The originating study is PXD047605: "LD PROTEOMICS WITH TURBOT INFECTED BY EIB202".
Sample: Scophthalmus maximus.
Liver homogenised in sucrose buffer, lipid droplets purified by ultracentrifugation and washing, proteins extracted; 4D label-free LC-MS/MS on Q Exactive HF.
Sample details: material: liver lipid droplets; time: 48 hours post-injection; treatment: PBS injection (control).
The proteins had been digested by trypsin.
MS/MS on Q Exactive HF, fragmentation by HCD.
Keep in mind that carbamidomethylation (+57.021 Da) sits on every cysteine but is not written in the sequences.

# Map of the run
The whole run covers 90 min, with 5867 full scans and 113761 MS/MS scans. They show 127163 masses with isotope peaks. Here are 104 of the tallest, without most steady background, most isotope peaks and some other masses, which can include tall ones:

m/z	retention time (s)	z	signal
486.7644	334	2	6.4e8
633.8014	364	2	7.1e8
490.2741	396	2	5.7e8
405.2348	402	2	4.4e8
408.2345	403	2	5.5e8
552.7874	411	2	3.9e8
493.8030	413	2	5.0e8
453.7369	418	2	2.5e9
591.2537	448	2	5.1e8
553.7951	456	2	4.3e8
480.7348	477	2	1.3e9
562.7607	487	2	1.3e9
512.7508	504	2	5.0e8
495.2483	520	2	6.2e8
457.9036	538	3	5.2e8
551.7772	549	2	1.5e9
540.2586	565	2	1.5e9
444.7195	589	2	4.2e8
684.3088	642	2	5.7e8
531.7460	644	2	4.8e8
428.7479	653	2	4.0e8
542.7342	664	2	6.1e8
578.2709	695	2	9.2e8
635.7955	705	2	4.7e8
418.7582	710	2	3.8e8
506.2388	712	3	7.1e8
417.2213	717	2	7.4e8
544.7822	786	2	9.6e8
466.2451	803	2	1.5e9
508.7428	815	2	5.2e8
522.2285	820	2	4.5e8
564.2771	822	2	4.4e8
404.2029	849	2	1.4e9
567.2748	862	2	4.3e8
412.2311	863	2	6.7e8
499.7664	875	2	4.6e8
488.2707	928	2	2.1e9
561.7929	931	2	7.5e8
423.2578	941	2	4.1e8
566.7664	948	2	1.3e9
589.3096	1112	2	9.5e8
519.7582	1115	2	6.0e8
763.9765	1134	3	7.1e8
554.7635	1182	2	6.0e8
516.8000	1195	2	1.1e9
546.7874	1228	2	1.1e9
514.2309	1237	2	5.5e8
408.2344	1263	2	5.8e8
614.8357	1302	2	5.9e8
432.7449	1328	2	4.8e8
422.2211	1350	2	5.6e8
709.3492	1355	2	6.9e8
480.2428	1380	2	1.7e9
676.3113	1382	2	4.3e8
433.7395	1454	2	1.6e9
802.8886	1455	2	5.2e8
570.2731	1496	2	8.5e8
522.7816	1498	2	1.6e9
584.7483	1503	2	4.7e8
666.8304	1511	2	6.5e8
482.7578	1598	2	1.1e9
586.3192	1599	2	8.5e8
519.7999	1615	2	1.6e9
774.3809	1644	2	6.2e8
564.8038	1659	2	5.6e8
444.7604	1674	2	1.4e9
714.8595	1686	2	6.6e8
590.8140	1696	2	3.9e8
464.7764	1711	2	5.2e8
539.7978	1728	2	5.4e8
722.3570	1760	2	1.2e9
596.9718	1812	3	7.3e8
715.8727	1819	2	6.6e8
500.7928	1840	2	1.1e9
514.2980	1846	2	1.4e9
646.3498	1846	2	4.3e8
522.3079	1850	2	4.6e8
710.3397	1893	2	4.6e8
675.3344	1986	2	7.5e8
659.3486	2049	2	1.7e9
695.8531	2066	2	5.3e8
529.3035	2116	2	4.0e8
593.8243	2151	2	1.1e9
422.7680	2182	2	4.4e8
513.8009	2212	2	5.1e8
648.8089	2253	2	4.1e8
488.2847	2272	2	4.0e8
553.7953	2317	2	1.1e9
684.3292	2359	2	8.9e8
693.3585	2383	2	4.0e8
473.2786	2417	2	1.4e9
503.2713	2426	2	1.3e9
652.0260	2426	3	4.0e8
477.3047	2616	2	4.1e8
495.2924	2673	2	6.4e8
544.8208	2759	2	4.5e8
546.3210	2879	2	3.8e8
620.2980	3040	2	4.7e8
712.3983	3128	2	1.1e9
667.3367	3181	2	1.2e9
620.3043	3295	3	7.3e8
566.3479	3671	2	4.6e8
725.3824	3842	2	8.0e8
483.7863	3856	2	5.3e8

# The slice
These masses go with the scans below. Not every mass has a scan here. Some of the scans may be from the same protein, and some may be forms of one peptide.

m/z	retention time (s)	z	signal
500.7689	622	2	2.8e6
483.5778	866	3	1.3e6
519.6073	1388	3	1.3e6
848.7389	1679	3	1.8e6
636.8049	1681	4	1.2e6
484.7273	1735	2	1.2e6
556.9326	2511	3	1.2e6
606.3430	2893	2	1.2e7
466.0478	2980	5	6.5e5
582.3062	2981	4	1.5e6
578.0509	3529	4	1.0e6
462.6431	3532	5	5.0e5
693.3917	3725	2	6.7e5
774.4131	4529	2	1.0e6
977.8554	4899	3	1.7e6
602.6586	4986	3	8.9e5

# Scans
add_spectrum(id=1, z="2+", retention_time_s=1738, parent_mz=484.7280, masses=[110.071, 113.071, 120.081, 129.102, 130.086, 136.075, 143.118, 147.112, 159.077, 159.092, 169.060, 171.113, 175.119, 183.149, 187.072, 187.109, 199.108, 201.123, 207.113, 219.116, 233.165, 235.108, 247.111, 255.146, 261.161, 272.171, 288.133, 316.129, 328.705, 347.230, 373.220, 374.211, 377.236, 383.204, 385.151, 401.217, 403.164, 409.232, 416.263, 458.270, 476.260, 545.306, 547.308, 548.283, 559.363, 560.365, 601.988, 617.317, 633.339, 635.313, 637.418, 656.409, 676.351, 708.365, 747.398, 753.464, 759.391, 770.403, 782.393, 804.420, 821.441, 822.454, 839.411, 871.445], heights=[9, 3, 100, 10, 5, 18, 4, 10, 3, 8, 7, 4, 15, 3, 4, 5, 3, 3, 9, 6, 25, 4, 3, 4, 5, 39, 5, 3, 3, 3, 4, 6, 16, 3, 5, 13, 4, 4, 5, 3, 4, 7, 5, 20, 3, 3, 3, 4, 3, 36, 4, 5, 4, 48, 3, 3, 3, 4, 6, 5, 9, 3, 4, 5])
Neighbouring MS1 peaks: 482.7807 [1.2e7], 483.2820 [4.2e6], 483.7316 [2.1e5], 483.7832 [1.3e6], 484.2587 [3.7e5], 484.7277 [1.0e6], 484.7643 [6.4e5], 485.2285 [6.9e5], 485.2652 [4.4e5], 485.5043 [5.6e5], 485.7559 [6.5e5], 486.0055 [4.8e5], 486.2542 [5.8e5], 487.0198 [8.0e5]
Sequence: EGFSFEPR (firm, 99%)
Peaks accounted for: 175.119 [y1]; 272.171 [y2]; 401.217 [y3]; 548.283 [y4]; 635.313 [y5]; 782.393 [y6]; 839.411 [y7]; 187.072 [b2]; 255.146 [y2-NH3]; 383.204 [y3-H2O]; 169.060 [b2-H2O]; 316.129 [b3-H2O]; 403.164 [b4-H2O]; 159.077 [a2]; 207.113 [int FS-CO]; 235.108 [int FS]; 120.081 [immonium F]

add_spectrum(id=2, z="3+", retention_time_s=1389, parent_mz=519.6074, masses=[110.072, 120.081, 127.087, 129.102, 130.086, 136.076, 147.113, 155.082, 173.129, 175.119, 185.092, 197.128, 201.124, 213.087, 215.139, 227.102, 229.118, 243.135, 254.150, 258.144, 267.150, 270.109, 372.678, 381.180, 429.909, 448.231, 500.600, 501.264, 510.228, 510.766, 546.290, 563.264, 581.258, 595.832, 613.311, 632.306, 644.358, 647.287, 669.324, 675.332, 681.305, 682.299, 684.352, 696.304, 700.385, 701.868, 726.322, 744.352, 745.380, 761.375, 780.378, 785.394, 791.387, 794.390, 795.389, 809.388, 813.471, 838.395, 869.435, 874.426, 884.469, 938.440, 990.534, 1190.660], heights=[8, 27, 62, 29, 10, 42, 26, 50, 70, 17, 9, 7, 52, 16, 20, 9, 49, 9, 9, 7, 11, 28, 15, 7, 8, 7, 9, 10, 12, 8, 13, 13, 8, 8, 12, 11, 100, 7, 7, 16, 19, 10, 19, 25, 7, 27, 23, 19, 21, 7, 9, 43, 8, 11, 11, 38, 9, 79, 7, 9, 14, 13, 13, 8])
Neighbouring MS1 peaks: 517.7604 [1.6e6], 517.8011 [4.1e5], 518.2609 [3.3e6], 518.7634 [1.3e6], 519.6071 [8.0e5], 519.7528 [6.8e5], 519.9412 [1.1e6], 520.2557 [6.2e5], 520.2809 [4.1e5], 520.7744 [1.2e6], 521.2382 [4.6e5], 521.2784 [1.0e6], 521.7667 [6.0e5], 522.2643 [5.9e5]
Sequence: GPDPSLAYRPNLEK (good, 90%)
Peaks accounted for: 147.113 [y1]; 990.534 [y8]; 1190.660 [y10]; 595.832 [y10 2+]; 644.358 [y11 2+]; 429.909 [y11 3+]; 701.868 [y12 2+]; 500.600 [y13 3+]; 155.082 [b2]; 270.109 [b3]; 129.102 [y1-H2O]; 130.086 [y1-NH3]; 258.144 [y2-H2O]; 127.087 [a2]; 136.076 [immonium Y]

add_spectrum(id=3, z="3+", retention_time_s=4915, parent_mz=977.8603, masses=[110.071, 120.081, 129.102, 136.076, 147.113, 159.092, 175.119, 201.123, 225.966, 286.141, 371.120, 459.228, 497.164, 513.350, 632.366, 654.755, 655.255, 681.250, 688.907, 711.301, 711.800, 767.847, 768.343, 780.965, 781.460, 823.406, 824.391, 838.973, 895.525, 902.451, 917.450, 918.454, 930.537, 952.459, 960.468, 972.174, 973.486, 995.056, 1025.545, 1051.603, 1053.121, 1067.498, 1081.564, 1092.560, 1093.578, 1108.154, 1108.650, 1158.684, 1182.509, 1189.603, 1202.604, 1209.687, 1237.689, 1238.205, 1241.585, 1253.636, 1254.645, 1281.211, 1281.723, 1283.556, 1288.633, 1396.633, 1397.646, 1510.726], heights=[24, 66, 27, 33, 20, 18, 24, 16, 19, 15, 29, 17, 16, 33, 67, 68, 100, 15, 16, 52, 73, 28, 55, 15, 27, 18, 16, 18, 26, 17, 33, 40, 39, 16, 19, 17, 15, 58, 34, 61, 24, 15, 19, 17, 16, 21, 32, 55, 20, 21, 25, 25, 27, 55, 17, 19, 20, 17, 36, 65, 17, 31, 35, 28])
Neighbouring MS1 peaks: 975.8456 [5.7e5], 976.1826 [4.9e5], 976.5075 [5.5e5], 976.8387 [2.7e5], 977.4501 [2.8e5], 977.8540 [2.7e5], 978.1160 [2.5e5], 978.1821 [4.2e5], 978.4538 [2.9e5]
Sequence: unassigned

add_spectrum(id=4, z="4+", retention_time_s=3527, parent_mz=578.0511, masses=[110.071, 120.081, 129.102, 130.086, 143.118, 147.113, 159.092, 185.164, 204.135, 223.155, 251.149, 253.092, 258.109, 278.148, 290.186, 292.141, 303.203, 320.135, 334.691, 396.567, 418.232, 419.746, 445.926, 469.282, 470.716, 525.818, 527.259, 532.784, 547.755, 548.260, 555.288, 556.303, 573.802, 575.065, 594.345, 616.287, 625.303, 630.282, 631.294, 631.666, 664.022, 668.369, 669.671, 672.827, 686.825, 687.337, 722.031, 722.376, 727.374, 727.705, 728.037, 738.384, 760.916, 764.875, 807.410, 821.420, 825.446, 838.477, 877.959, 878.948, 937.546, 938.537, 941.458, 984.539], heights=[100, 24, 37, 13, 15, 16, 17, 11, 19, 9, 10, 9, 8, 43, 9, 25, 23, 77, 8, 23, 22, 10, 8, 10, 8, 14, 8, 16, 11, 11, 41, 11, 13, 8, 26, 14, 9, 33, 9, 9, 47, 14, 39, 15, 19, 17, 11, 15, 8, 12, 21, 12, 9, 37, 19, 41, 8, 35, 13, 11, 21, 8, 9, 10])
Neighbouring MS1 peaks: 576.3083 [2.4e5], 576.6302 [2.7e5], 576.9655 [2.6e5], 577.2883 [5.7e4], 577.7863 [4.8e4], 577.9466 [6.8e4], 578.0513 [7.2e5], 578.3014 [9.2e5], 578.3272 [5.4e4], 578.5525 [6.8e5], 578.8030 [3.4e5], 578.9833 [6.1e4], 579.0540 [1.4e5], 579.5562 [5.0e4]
Sequence: (pyro)-QAHPDKEWFHLVGLIHDVGK (firm, 99%)
Peaks accounted for: 147.113 [y1]; 204.135 [y2]; 303.203 [y3]; 418.232 [y4]; 555.288 [y5]; 278.148 [y5 2+]; 668.369 [y6]; 334.691 [y6 2+]; 838.477 [y8]; 419.746 [y8 2+]; 937.546 [y9]; 469.282 [y9 2+]; 525.818 [y10 2+]; 594.345 [y11 2+]; 396.567 [y11 3+]; 760.916 [y13 2+]; 825.446 [y14 2+]; 631.666 [y16 3+]; 664.022 [y17 3+]; 320.135 [b3]; 630.282 [b10 2+]; 686.825 [b11 2+]; 764.875 [b13 2+]; 821.420 [b14 2+]; 877.959 [b15 2+]; 669.671 [b17 3+]; 129.102 [y1-H2O]; 130.086 [y1-NH3]; 292.141 [a3]; 573.802 [precursor-NH3 4+]; 223.155 [int HL-CO]; 251.149 [int HL]; 253.092 [int HD]; 110.071 [immonium H]; 120.081 [immonium F]; 159.092 [immonium W]

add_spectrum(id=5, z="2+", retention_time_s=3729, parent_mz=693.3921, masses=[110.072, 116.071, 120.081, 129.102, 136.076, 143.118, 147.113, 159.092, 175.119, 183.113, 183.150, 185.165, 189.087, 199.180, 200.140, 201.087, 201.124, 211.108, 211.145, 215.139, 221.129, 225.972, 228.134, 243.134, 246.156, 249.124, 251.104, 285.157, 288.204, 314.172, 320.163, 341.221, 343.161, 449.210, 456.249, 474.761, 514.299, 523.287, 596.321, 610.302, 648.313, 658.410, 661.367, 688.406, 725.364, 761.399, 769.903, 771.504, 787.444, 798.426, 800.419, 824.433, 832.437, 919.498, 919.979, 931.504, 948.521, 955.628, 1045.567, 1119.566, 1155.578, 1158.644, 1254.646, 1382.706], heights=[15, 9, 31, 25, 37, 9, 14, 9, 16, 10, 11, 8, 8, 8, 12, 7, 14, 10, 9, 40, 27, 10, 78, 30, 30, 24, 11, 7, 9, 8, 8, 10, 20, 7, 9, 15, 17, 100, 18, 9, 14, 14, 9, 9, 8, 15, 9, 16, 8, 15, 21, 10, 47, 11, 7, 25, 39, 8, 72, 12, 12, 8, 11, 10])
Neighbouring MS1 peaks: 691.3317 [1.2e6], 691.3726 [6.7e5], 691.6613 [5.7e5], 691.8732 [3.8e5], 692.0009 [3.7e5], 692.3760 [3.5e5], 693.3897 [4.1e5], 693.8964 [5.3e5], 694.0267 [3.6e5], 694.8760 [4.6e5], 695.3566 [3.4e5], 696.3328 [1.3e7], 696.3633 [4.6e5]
Sequence: LNLPPYLTIDAR (firm, 99%)
Peaks accounted for: 175.119 [y1]; 246.156 [y2]; 948.521 [y8]; 474.761 [y8 2+]; 1045.567 [y9]; 523.287 [y9 2+]; 1158.644 [y10]; 228.134 [b2]; 341.221 [b3]; 211.108 [b2-NH3]; 200.140 [a2]; 183.150 [int LP-CO]; 211.145 [int LP]; 215.139 [int LT]; 136.076 [immonium Y]
Probably co-isolated: LEADLGVQVEEVHFPELR (3+), giving 243.134 [b2]; 288.204 [y2]; 314.172 [b3]; 514.299 [y4]; 661.367 [y5]; 798.426 [y6]; 1155.578 [y9]; 1254.646 [y10]; 1382.706 [y11]

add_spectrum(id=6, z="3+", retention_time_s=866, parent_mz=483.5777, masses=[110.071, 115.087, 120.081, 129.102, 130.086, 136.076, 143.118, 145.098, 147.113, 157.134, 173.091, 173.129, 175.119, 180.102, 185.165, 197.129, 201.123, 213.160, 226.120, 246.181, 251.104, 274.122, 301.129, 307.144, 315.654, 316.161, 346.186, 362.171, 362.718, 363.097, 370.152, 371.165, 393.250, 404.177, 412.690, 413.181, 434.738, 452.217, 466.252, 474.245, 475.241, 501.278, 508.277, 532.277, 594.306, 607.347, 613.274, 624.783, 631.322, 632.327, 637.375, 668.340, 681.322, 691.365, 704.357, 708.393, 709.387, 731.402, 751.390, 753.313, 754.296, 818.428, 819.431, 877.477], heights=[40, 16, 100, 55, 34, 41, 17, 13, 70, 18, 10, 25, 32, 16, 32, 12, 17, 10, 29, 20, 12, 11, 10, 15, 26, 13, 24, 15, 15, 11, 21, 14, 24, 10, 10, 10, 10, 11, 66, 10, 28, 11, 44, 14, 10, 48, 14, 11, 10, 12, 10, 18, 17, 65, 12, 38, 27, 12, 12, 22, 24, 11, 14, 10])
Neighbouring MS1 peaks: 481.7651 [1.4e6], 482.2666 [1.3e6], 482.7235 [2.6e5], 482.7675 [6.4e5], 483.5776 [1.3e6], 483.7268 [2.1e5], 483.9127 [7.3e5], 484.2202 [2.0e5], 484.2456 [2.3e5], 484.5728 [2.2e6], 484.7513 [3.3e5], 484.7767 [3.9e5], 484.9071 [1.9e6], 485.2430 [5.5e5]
Sequence: LM(ox)HTNQTVDFVK (firm, 99%)
Peaks accounted for: 147.113 [y1]; 246.181 [y2]; 393.250 [y3]; 197.129 [y3 2+]; 508.277 [y4]; 607.347 [y5]; 708.393 [y6]; 613.274 [b5]; 307.144 [b5 2+]; 129.102 [y1-H2O]; 130.086 [y1-NH3]; 691.365 [y6-NH3]; 346.186 [y6-NH3 2+]; 819.431 [y7-NH3]; 362.171 [b6-H2O 2+]; 412.690 [b7-H2O 2+]; 413.181 [b7-NH3 2+]; 173.129 [int TV-CO]; 201.123 [int TV]; 110.071 [immonium H]; 120.081 [immonium F]

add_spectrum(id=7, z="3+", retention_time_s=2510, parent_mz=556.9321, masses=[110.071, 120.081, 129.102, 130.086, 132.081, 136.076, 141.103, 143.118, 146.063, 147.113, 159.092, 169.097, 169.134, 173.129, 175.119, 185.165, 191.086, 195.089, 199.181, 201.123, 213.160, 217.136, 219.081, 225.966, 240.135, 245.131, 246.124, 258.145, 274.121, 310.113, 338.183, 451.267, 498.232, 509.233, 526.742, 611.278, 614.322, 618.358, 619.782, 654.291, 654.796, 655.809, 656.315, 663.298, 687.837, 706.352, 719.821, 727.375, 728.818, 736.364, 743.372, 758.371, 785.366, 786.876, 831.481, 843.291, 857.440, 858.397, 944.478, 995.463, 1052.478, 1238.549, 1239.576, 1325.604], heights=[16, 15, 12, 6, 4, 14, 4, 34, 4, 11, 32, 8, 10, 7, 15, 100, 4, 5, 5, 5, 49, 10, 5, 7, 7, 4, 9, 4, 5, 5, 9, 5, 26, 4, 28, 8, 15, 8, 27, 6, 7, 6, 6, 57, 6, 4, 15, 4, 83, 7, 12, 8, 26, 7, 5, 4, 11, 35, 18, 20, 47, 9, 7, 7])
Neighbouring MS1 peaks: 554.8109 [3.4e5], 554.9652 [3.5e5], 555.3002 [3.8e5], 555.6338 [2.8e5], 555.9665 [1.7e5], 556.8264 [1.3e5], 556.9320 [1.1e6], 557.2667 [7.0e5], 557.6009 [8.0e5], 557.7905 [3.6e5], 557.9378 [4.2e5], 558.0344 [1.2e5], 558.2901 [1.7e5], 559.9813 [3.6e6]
Sequence: VLMSWGHDEYLYR (firm, 99%)
Peaks accounted for: 175.119 [y1]; 338.183 [y2]; 451.267 [y3]; 614.322 [y4]; 743.372 [y5]; 858.397 [y6]; 995.463 [y7]; 498.232 [y7 2+]; 1052.478 [y8]; 526.742 [y8 2+]; 1238.549 [y9]; 619.782 [y9 2+]; 663.298 [y10 2+]; 728.818 [y11 2+]; 785.366 [y12 2+]; 213.160 [b2]; 654.291 [y10-H2O 2+]; 656.315 [b6-H2O]; 185.165 [a2]; 191.086 [int MS-CO]; 195.089 [int GH]; 217.136 [int LM-CO]; 219.081 [int MS]; 245.131 [int LM]; 310.113 [int GHD]; 110.071 [immonium H]; 136.076 [immonium Y]; 159.092 [immonium W]; 654.796 [y10-H2O 2+ M+1]

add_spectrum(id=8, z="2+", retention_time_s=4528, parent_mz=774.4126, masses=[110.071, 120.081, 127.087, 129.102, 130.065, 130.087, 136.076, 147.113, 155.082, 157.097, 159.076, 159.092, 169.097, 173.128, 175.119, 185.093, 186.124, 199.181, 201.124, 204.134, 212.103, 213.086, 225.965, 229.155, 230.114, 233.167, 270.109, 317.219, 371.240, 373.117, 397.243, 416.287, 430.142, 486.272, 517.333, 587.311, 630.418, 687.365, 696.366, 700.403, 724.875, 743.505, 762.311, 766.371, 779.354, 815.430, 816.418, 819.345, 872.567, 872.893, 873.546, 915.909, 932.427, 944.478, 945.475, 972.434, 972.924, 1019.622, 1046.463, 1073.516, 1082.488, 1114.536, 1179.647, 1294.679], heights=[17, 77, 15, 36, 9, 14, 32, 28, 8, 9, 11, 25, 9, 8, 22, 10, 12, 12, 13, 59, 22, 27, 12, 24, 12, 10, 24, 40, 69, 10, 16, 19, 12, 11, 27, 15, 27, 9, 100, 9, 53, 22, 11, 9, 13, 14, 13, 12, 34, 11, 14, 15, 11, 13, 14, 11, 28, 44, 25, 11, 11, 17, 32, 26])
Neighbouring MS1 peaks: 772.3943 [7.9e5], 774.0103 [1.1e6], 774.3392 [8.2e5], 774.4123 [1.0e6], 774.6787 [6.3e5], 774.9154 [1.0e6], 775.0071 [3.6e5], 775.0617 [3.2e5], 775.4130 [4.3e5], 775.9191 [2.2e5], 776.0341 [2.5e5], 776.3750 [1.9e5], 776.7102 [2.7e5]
Sequence: VGPDCFELLTVLGK (firm, 99%)
Peaks accounted for: 147.113 [y1]; 204.134 [y2]; 317.219 [y3]; 416.287 [y4]; 517.333 [y5]; 630.418 [y6]; 743.505 [y7]; 1019.622 [y9]; 1179.647 [y10]; 1294.679 [y11]; 696.366 [y12 2+]; 724.875 [y13 2+]; 157.097 [b2]; 130.087 [y1-NH3]; 186.124 [y2-H2O]; 687.365 [y12-H2O 2+]; 1114.536 [b10-H2O]; 129.102 [a2]; 127.087 [int GP-CO]; 155.082 [int GP]; 173.128 [int TV-CO]; 185.093 [int PD-CO]; 201.124 [int TV]; 213.086 [int PD]; 270.109 [int GPD]; 373.117 [int PDC]; 430.142 [int GPDC]; 762.311 [int PDCFEL]; 120.081 [immonium F]

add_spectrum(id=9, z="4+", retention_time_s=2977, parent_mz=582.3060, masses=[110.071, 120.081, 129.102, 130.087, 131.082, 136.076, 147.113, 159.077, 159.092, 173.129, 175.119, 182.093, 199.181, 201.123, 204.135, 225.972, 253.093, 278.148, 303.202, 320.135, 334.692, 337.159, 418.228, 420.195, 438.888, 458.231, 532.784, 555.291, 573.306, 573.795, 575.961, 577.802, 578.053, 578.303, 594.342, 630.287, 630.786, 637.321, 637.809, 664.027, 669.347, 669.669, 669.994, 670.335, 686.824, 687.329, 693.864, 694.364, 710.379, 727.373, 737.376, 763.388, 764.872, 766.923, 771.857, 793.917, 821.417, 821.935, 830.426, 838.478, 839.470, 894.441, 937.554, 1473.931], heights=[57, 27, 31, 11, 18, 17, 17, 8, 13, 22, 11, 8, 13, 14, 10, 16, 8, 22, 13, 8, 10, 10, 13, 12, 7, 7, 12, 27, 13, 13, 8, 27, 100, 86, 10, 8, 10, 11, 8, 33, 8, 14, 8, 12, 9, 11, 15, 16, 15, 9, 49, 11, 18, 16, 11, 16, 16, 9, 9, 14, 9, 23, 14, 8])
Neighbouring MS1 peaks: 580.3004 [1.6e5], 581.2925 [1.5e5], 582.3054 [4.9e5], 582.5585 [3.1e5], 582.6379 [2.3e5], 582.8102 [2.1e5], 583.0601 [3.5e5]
Relative to scan 4, the neutral mass is about 17.02 Da heavier. The peaks in common include scan 4's y4, y5, y5 2+, y6 2+, y8, y9, y11 2+ and y17 3+. Moved by the same mass: scan 4's b3 to 337.159.
Sequence: QAHPDKEWFHLVGLIHDVGK (firm, 99%)
Peaks accounted for: 147.113 [y1]; 204.135 [y2]; 303.202 [y3]; 418.228 [y4]; 555.291 [y5]; 278.148 [y5 2+]; 334.692 [y6 2+]; 838.478 [y8]; 937.554 [y9]; 594.342 [y11 2+]; 664.027 [y17 3+]; 337.159 [b3]; 727.373 [b19 3+]; 129.102 [y1-H2O]; 130.087 [y1-NH3]; 182.093 [b2-H2O]; 320.135 [b3-NH3]; 630.287 [b10-NH3 2+]; 686.824 [b11-NH3 2+]; 764.872 [b13-NH3 2+]; 821.417 [b14-NH3 2+]; 577.802 [precursor-H2O 4+]; 578.053 [precursor-NH3 4+]; 253.093 [int HD]; 110.071 [immonium H]; 120.081 [immonium F]; 159.092 [immonium W]; 578.303 [precursor-NH3 4+ M+1]; 630.786 [b10-NH3 2+ M+1]; 687.329 [b11-NH3 2+ M+1]

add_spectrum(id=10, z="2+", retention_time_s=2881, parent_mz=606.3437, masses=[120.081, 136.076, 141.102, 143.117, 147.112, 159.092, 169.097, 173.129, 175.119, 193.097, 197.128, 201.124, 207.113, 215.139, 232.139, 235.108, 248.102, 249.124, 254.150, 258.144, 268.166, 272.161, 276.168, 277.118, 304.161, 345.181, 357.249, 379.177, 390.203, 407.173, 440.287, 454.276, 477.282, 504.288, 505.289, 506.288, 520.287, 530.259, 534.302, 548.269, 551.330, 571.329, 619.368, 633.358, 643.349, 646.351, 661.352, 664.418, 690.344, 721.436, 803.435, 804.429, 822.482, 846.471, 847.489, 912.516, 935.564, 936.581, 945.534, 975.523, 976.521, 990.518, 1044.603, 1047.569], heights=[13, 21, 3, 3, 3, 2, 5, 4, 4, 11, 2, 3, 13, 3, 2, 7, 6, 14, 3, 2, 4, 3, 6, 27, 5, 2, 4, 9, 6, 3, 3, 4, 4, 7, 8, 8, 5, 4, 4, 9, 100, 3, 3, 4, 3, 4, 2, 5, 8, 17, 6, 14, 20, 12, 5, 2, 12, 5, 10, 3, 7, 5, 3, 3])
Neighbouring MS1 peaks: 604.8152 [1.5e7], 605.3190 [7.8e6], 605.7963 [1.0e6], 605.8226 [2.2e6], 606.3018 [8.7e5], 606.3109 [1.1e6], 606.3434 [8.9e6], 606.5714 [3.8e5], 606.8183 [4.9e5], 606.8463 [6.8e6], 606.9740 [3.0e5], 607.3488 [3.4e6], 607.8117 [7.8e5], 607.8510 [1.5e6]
Sequence: not identified

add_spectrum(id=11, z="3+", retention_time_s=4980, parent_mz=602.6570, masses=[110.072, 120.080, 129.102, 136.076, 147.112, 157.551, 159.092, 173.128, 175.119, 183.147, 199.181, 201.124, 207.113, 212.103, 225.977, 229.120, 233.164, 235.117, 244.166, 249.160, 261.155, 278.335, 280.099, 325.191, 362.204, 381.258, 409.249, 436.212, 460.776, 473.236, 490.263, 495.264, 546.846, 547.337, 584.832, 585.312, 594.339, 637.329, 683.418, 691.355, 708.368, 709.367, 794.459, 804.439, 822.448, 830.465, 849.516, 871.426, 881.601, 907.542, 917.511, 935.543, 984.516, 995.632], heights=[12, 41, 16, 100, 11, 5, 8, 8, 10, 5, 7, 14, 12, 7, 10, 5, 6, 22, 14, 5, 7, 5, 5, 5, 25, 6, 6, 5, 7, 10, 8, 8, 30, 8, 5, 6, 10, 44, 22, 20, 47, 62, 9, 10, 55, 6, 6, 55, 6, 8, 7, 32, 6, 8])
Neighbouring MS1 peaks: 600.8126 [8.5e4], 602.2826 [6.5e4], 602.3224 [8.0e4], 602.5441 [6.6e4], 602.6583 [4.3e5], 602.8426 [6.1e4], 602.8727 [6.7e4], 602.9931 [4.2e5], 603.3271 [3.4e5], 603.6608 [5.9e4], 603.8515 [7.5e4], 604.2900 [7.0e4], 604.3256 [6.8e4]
Sequence: HPFLVDLLYAFQTGGK (fair, 65%) / HPFIVDLIYAFQTGGK (speculative, 30%)
Peaks accounted for, assuming the first: 147.112 [y1]; 261.155 [y3]; 362.204 [y4]; 490.263 [y5]; 637.329 [y6]; 708.368 [y7]; 871.426 [y8]; 436.212 [y8 2+]; 984.516 [y9]; 235.117 [b2]; 495.264 [b4]; 594.339 [b5]; 709.367 [b6]; 822.448 [b7]; 935.543 [b8]; 585.312 [b10 2+]; 129.102 [y1-H2O]; 473.236 [y5-NH3]; 691.355 [b6-H2O]; 804.439 [b7-H2O]; 917.511 [b8-H2O]; 794.459 [a7]; 907.542 [a8]; 110.072 [immonium H]; 120.080 [immonium F]; 136.076 [immonium Y]

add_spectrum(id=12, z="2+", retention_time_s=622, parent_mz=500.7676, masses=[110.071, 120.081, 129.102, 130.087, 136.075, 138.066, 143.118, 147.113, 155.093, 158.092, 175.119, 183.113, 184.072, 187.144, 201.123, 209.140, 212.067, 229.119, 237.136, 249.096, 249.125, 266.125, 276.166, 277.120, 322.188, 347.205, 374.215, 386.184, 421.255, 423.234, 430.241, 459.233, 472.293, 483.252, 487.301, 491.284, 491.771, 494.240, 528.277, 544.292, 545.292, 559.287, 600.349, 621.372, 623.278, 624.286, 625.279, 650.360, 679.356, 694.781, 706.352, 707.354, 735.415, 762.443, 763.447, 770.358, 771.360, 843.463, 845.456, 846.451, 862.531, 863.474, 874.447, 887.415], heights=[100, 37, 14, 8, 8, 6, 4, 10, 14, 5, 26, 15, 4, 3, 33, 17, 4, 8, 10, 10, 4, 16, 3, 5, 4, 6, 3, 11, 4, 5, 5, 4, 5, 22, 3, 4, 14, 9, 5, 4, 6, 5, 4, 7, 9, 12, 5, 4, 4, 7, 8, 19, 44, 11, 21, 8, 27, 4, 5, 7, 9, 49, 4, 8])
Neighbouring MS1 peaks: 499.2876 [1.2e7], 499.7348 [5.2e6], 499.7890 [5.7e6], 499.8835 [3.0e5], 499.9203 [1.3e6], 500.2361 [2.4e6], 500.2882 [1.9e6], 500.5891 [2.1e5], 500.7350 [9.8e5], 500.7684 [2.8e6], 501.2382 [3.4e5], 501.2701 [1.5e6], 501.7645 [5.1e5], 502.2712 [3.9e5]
Sequence: HQNSIVFR (firm, 99%)
Peaks accounted for: 175.119 [y1]; 322.188 [y2]; 421.255 [y3]; 621.372 [y5]; 735.415 [y6]; 863.474 [y7]; 266.125 [b2]; 679.356 [b6]; 158.092 [y1-NH3]; 845.456 [y7-H2O]; 846.451 [y7-NH3]; 423.234 [y7-H2O 2+]; 249.096 [b2-NH3]; 183.113 [int SI-H2O]; 201.123 [int SI]; 110.071 [immonium H]; 120.081 [immonium F]

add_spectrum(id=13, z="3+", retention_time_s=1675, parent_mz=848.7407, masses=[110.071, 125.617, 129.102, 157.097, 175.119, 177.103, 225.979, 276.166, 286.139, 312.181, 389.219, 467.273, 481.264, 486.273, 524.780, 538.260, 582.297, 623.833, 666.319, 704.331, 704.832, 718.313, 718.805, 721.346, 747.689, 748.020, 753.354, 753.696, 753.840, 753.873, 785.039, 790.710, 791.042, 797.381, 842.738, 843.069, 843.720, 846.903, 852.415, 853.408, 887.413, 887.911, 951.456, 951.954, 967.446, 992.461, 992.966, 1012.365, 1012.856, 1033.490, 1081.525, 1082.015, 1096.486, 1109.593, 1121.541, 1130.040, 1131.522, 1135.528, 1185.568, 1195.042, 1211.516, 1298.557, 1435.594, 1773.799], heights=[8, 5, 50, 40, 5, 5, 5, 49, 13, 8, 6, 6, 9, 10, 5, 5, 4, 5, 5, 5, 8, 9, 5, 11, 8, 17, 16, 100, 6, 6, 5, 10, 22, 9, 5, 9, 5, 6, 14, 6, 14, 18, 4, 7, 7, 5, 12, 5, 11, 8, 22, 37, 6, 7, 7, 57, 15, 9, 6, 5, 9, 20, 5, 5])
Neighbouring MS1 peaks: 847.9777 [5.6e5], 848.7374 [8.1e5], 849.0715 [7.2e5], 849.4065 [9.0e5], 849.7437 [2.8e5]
Sequence: GVEPPYKPQLHSDEDVSQFDTR (firm, 99%)
Peaks accounted for: 175.119 [y1]; 276.166 [y2]; 538.260 [y4]; 666.319 [y5]; 753.354 [y6]; 852.415 [y7]; 967.446 [y8]; 1096.486 [y9]; 1211.516 [y10]; 1298.557 [y11]; 1435.594 [y12]; 718.313 [y12 2+]; 1773.799 [y15]; 887.413 [y15 2+]; 951.456 [y16 2+]; 1081.525 [y18 2+]; 1130.040 [y19 2+]; 753.696 [y19 3+]; 157.097 [b2]; 286.139 [b3]; 1109.593 [b10]; 623.833 [b11 2+]; 846.903 [b15 2+]; 1185.568 [b21 2+]; 1121.541 [y19-NH3 2+]; 887.911 [b16-NH3 2+]; 129.102 [a2]; 842.738 [precursor-H2O 3+]; 843.069 [precursor-NH3 3+]; 389.219 [int PYK]; 486.273 [int PPYK]; 110.071 [immonium H]; 951.954 [y16 2+ M+1]

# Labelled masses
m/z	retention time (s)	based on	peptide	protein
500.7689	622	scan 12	HQNSIVFR	Inositol oxygenase (A0A6A4T8I7)
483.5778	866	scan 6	LM(ox)HTNQTVDFVK	Inositol oxygenase (A0A6A4T8I7)
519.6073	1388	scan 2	GPDPSLAYRPNLEK	Inositol oxygenase (A0A6A4T8I7)
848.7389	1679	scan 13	GVEPPYKPQLHSDEDVSQFDTR	Ribosomal protein S6 kinase beta-2 (A0A8D3ABU8)
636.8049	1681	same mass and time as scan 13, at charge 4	GVEPPYKPQLHSDEDVSQFDTR	Ribosomal protein S6 kinase beta-2 (A0A8D3ABU8)
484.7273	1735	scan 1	EGFSFEPR	Ribosomal protein S6 kinase beta-2 (A0A8D3ABU8)
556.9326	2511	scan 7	VLMSWGHDEYLYR	Inositol oxygenase (A0A6A4T8I7)
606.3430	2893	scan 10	unassigned	-
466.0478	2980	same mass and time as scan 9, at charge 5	QAHPDKEWFHLVGLIHDVGK	Inositol oxygenase (A0A6A4T8I7)
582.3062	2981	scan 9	QAHPDKEWFHLVGLIHDVGK	Inositol oxygenase (A0A6A4T8I7)
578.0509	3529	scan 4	(pyro)-QAHPDKEWFHLVGLIHDVGK	Inositol oxygenase (A0A6A4T8I7)
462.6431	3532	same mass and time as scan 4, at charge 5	(pyro)-QAHPDKEWFHLVGLIHDVGK	Inositol oxygenase (A0A6A4T8I7)
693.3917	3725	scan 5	LNLPPYLTIDAR	Ribosomal protein S6 kinase beta-2 (A0A8D3ABU8)
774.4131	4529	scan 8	VGPDCFELLTVLGK	Ribosomal protein S6 kinase beta-2 (A0A8D3ABU8)
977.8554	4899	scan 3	unassigned	-
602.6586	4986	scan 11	HPFLVDLLYAFQTGGK (I or L uncertain)	Ribosomal protein S6 kinase beta-2 (A0A8D3ABU8)

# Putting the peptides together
- Scans 1, 5, 8, 11 and 13: 5 peptides of Ribosomal protein S6 kinase beta-2 (LOC118311972, A0A8D3ABU8). These scans cover residues 100-113, 166-181, 324-335, 378-399 and 438-445 of its 558 residues.
- Scans 2, 4, 6, 7, 9 and 12: 5 peptides of Inositol oxygenase (F2P81_007067, A0A6A4T8I7). These scans cover residues 45-58, 85-96, 147-166, 189-196 and 227-239 of its 324 residues.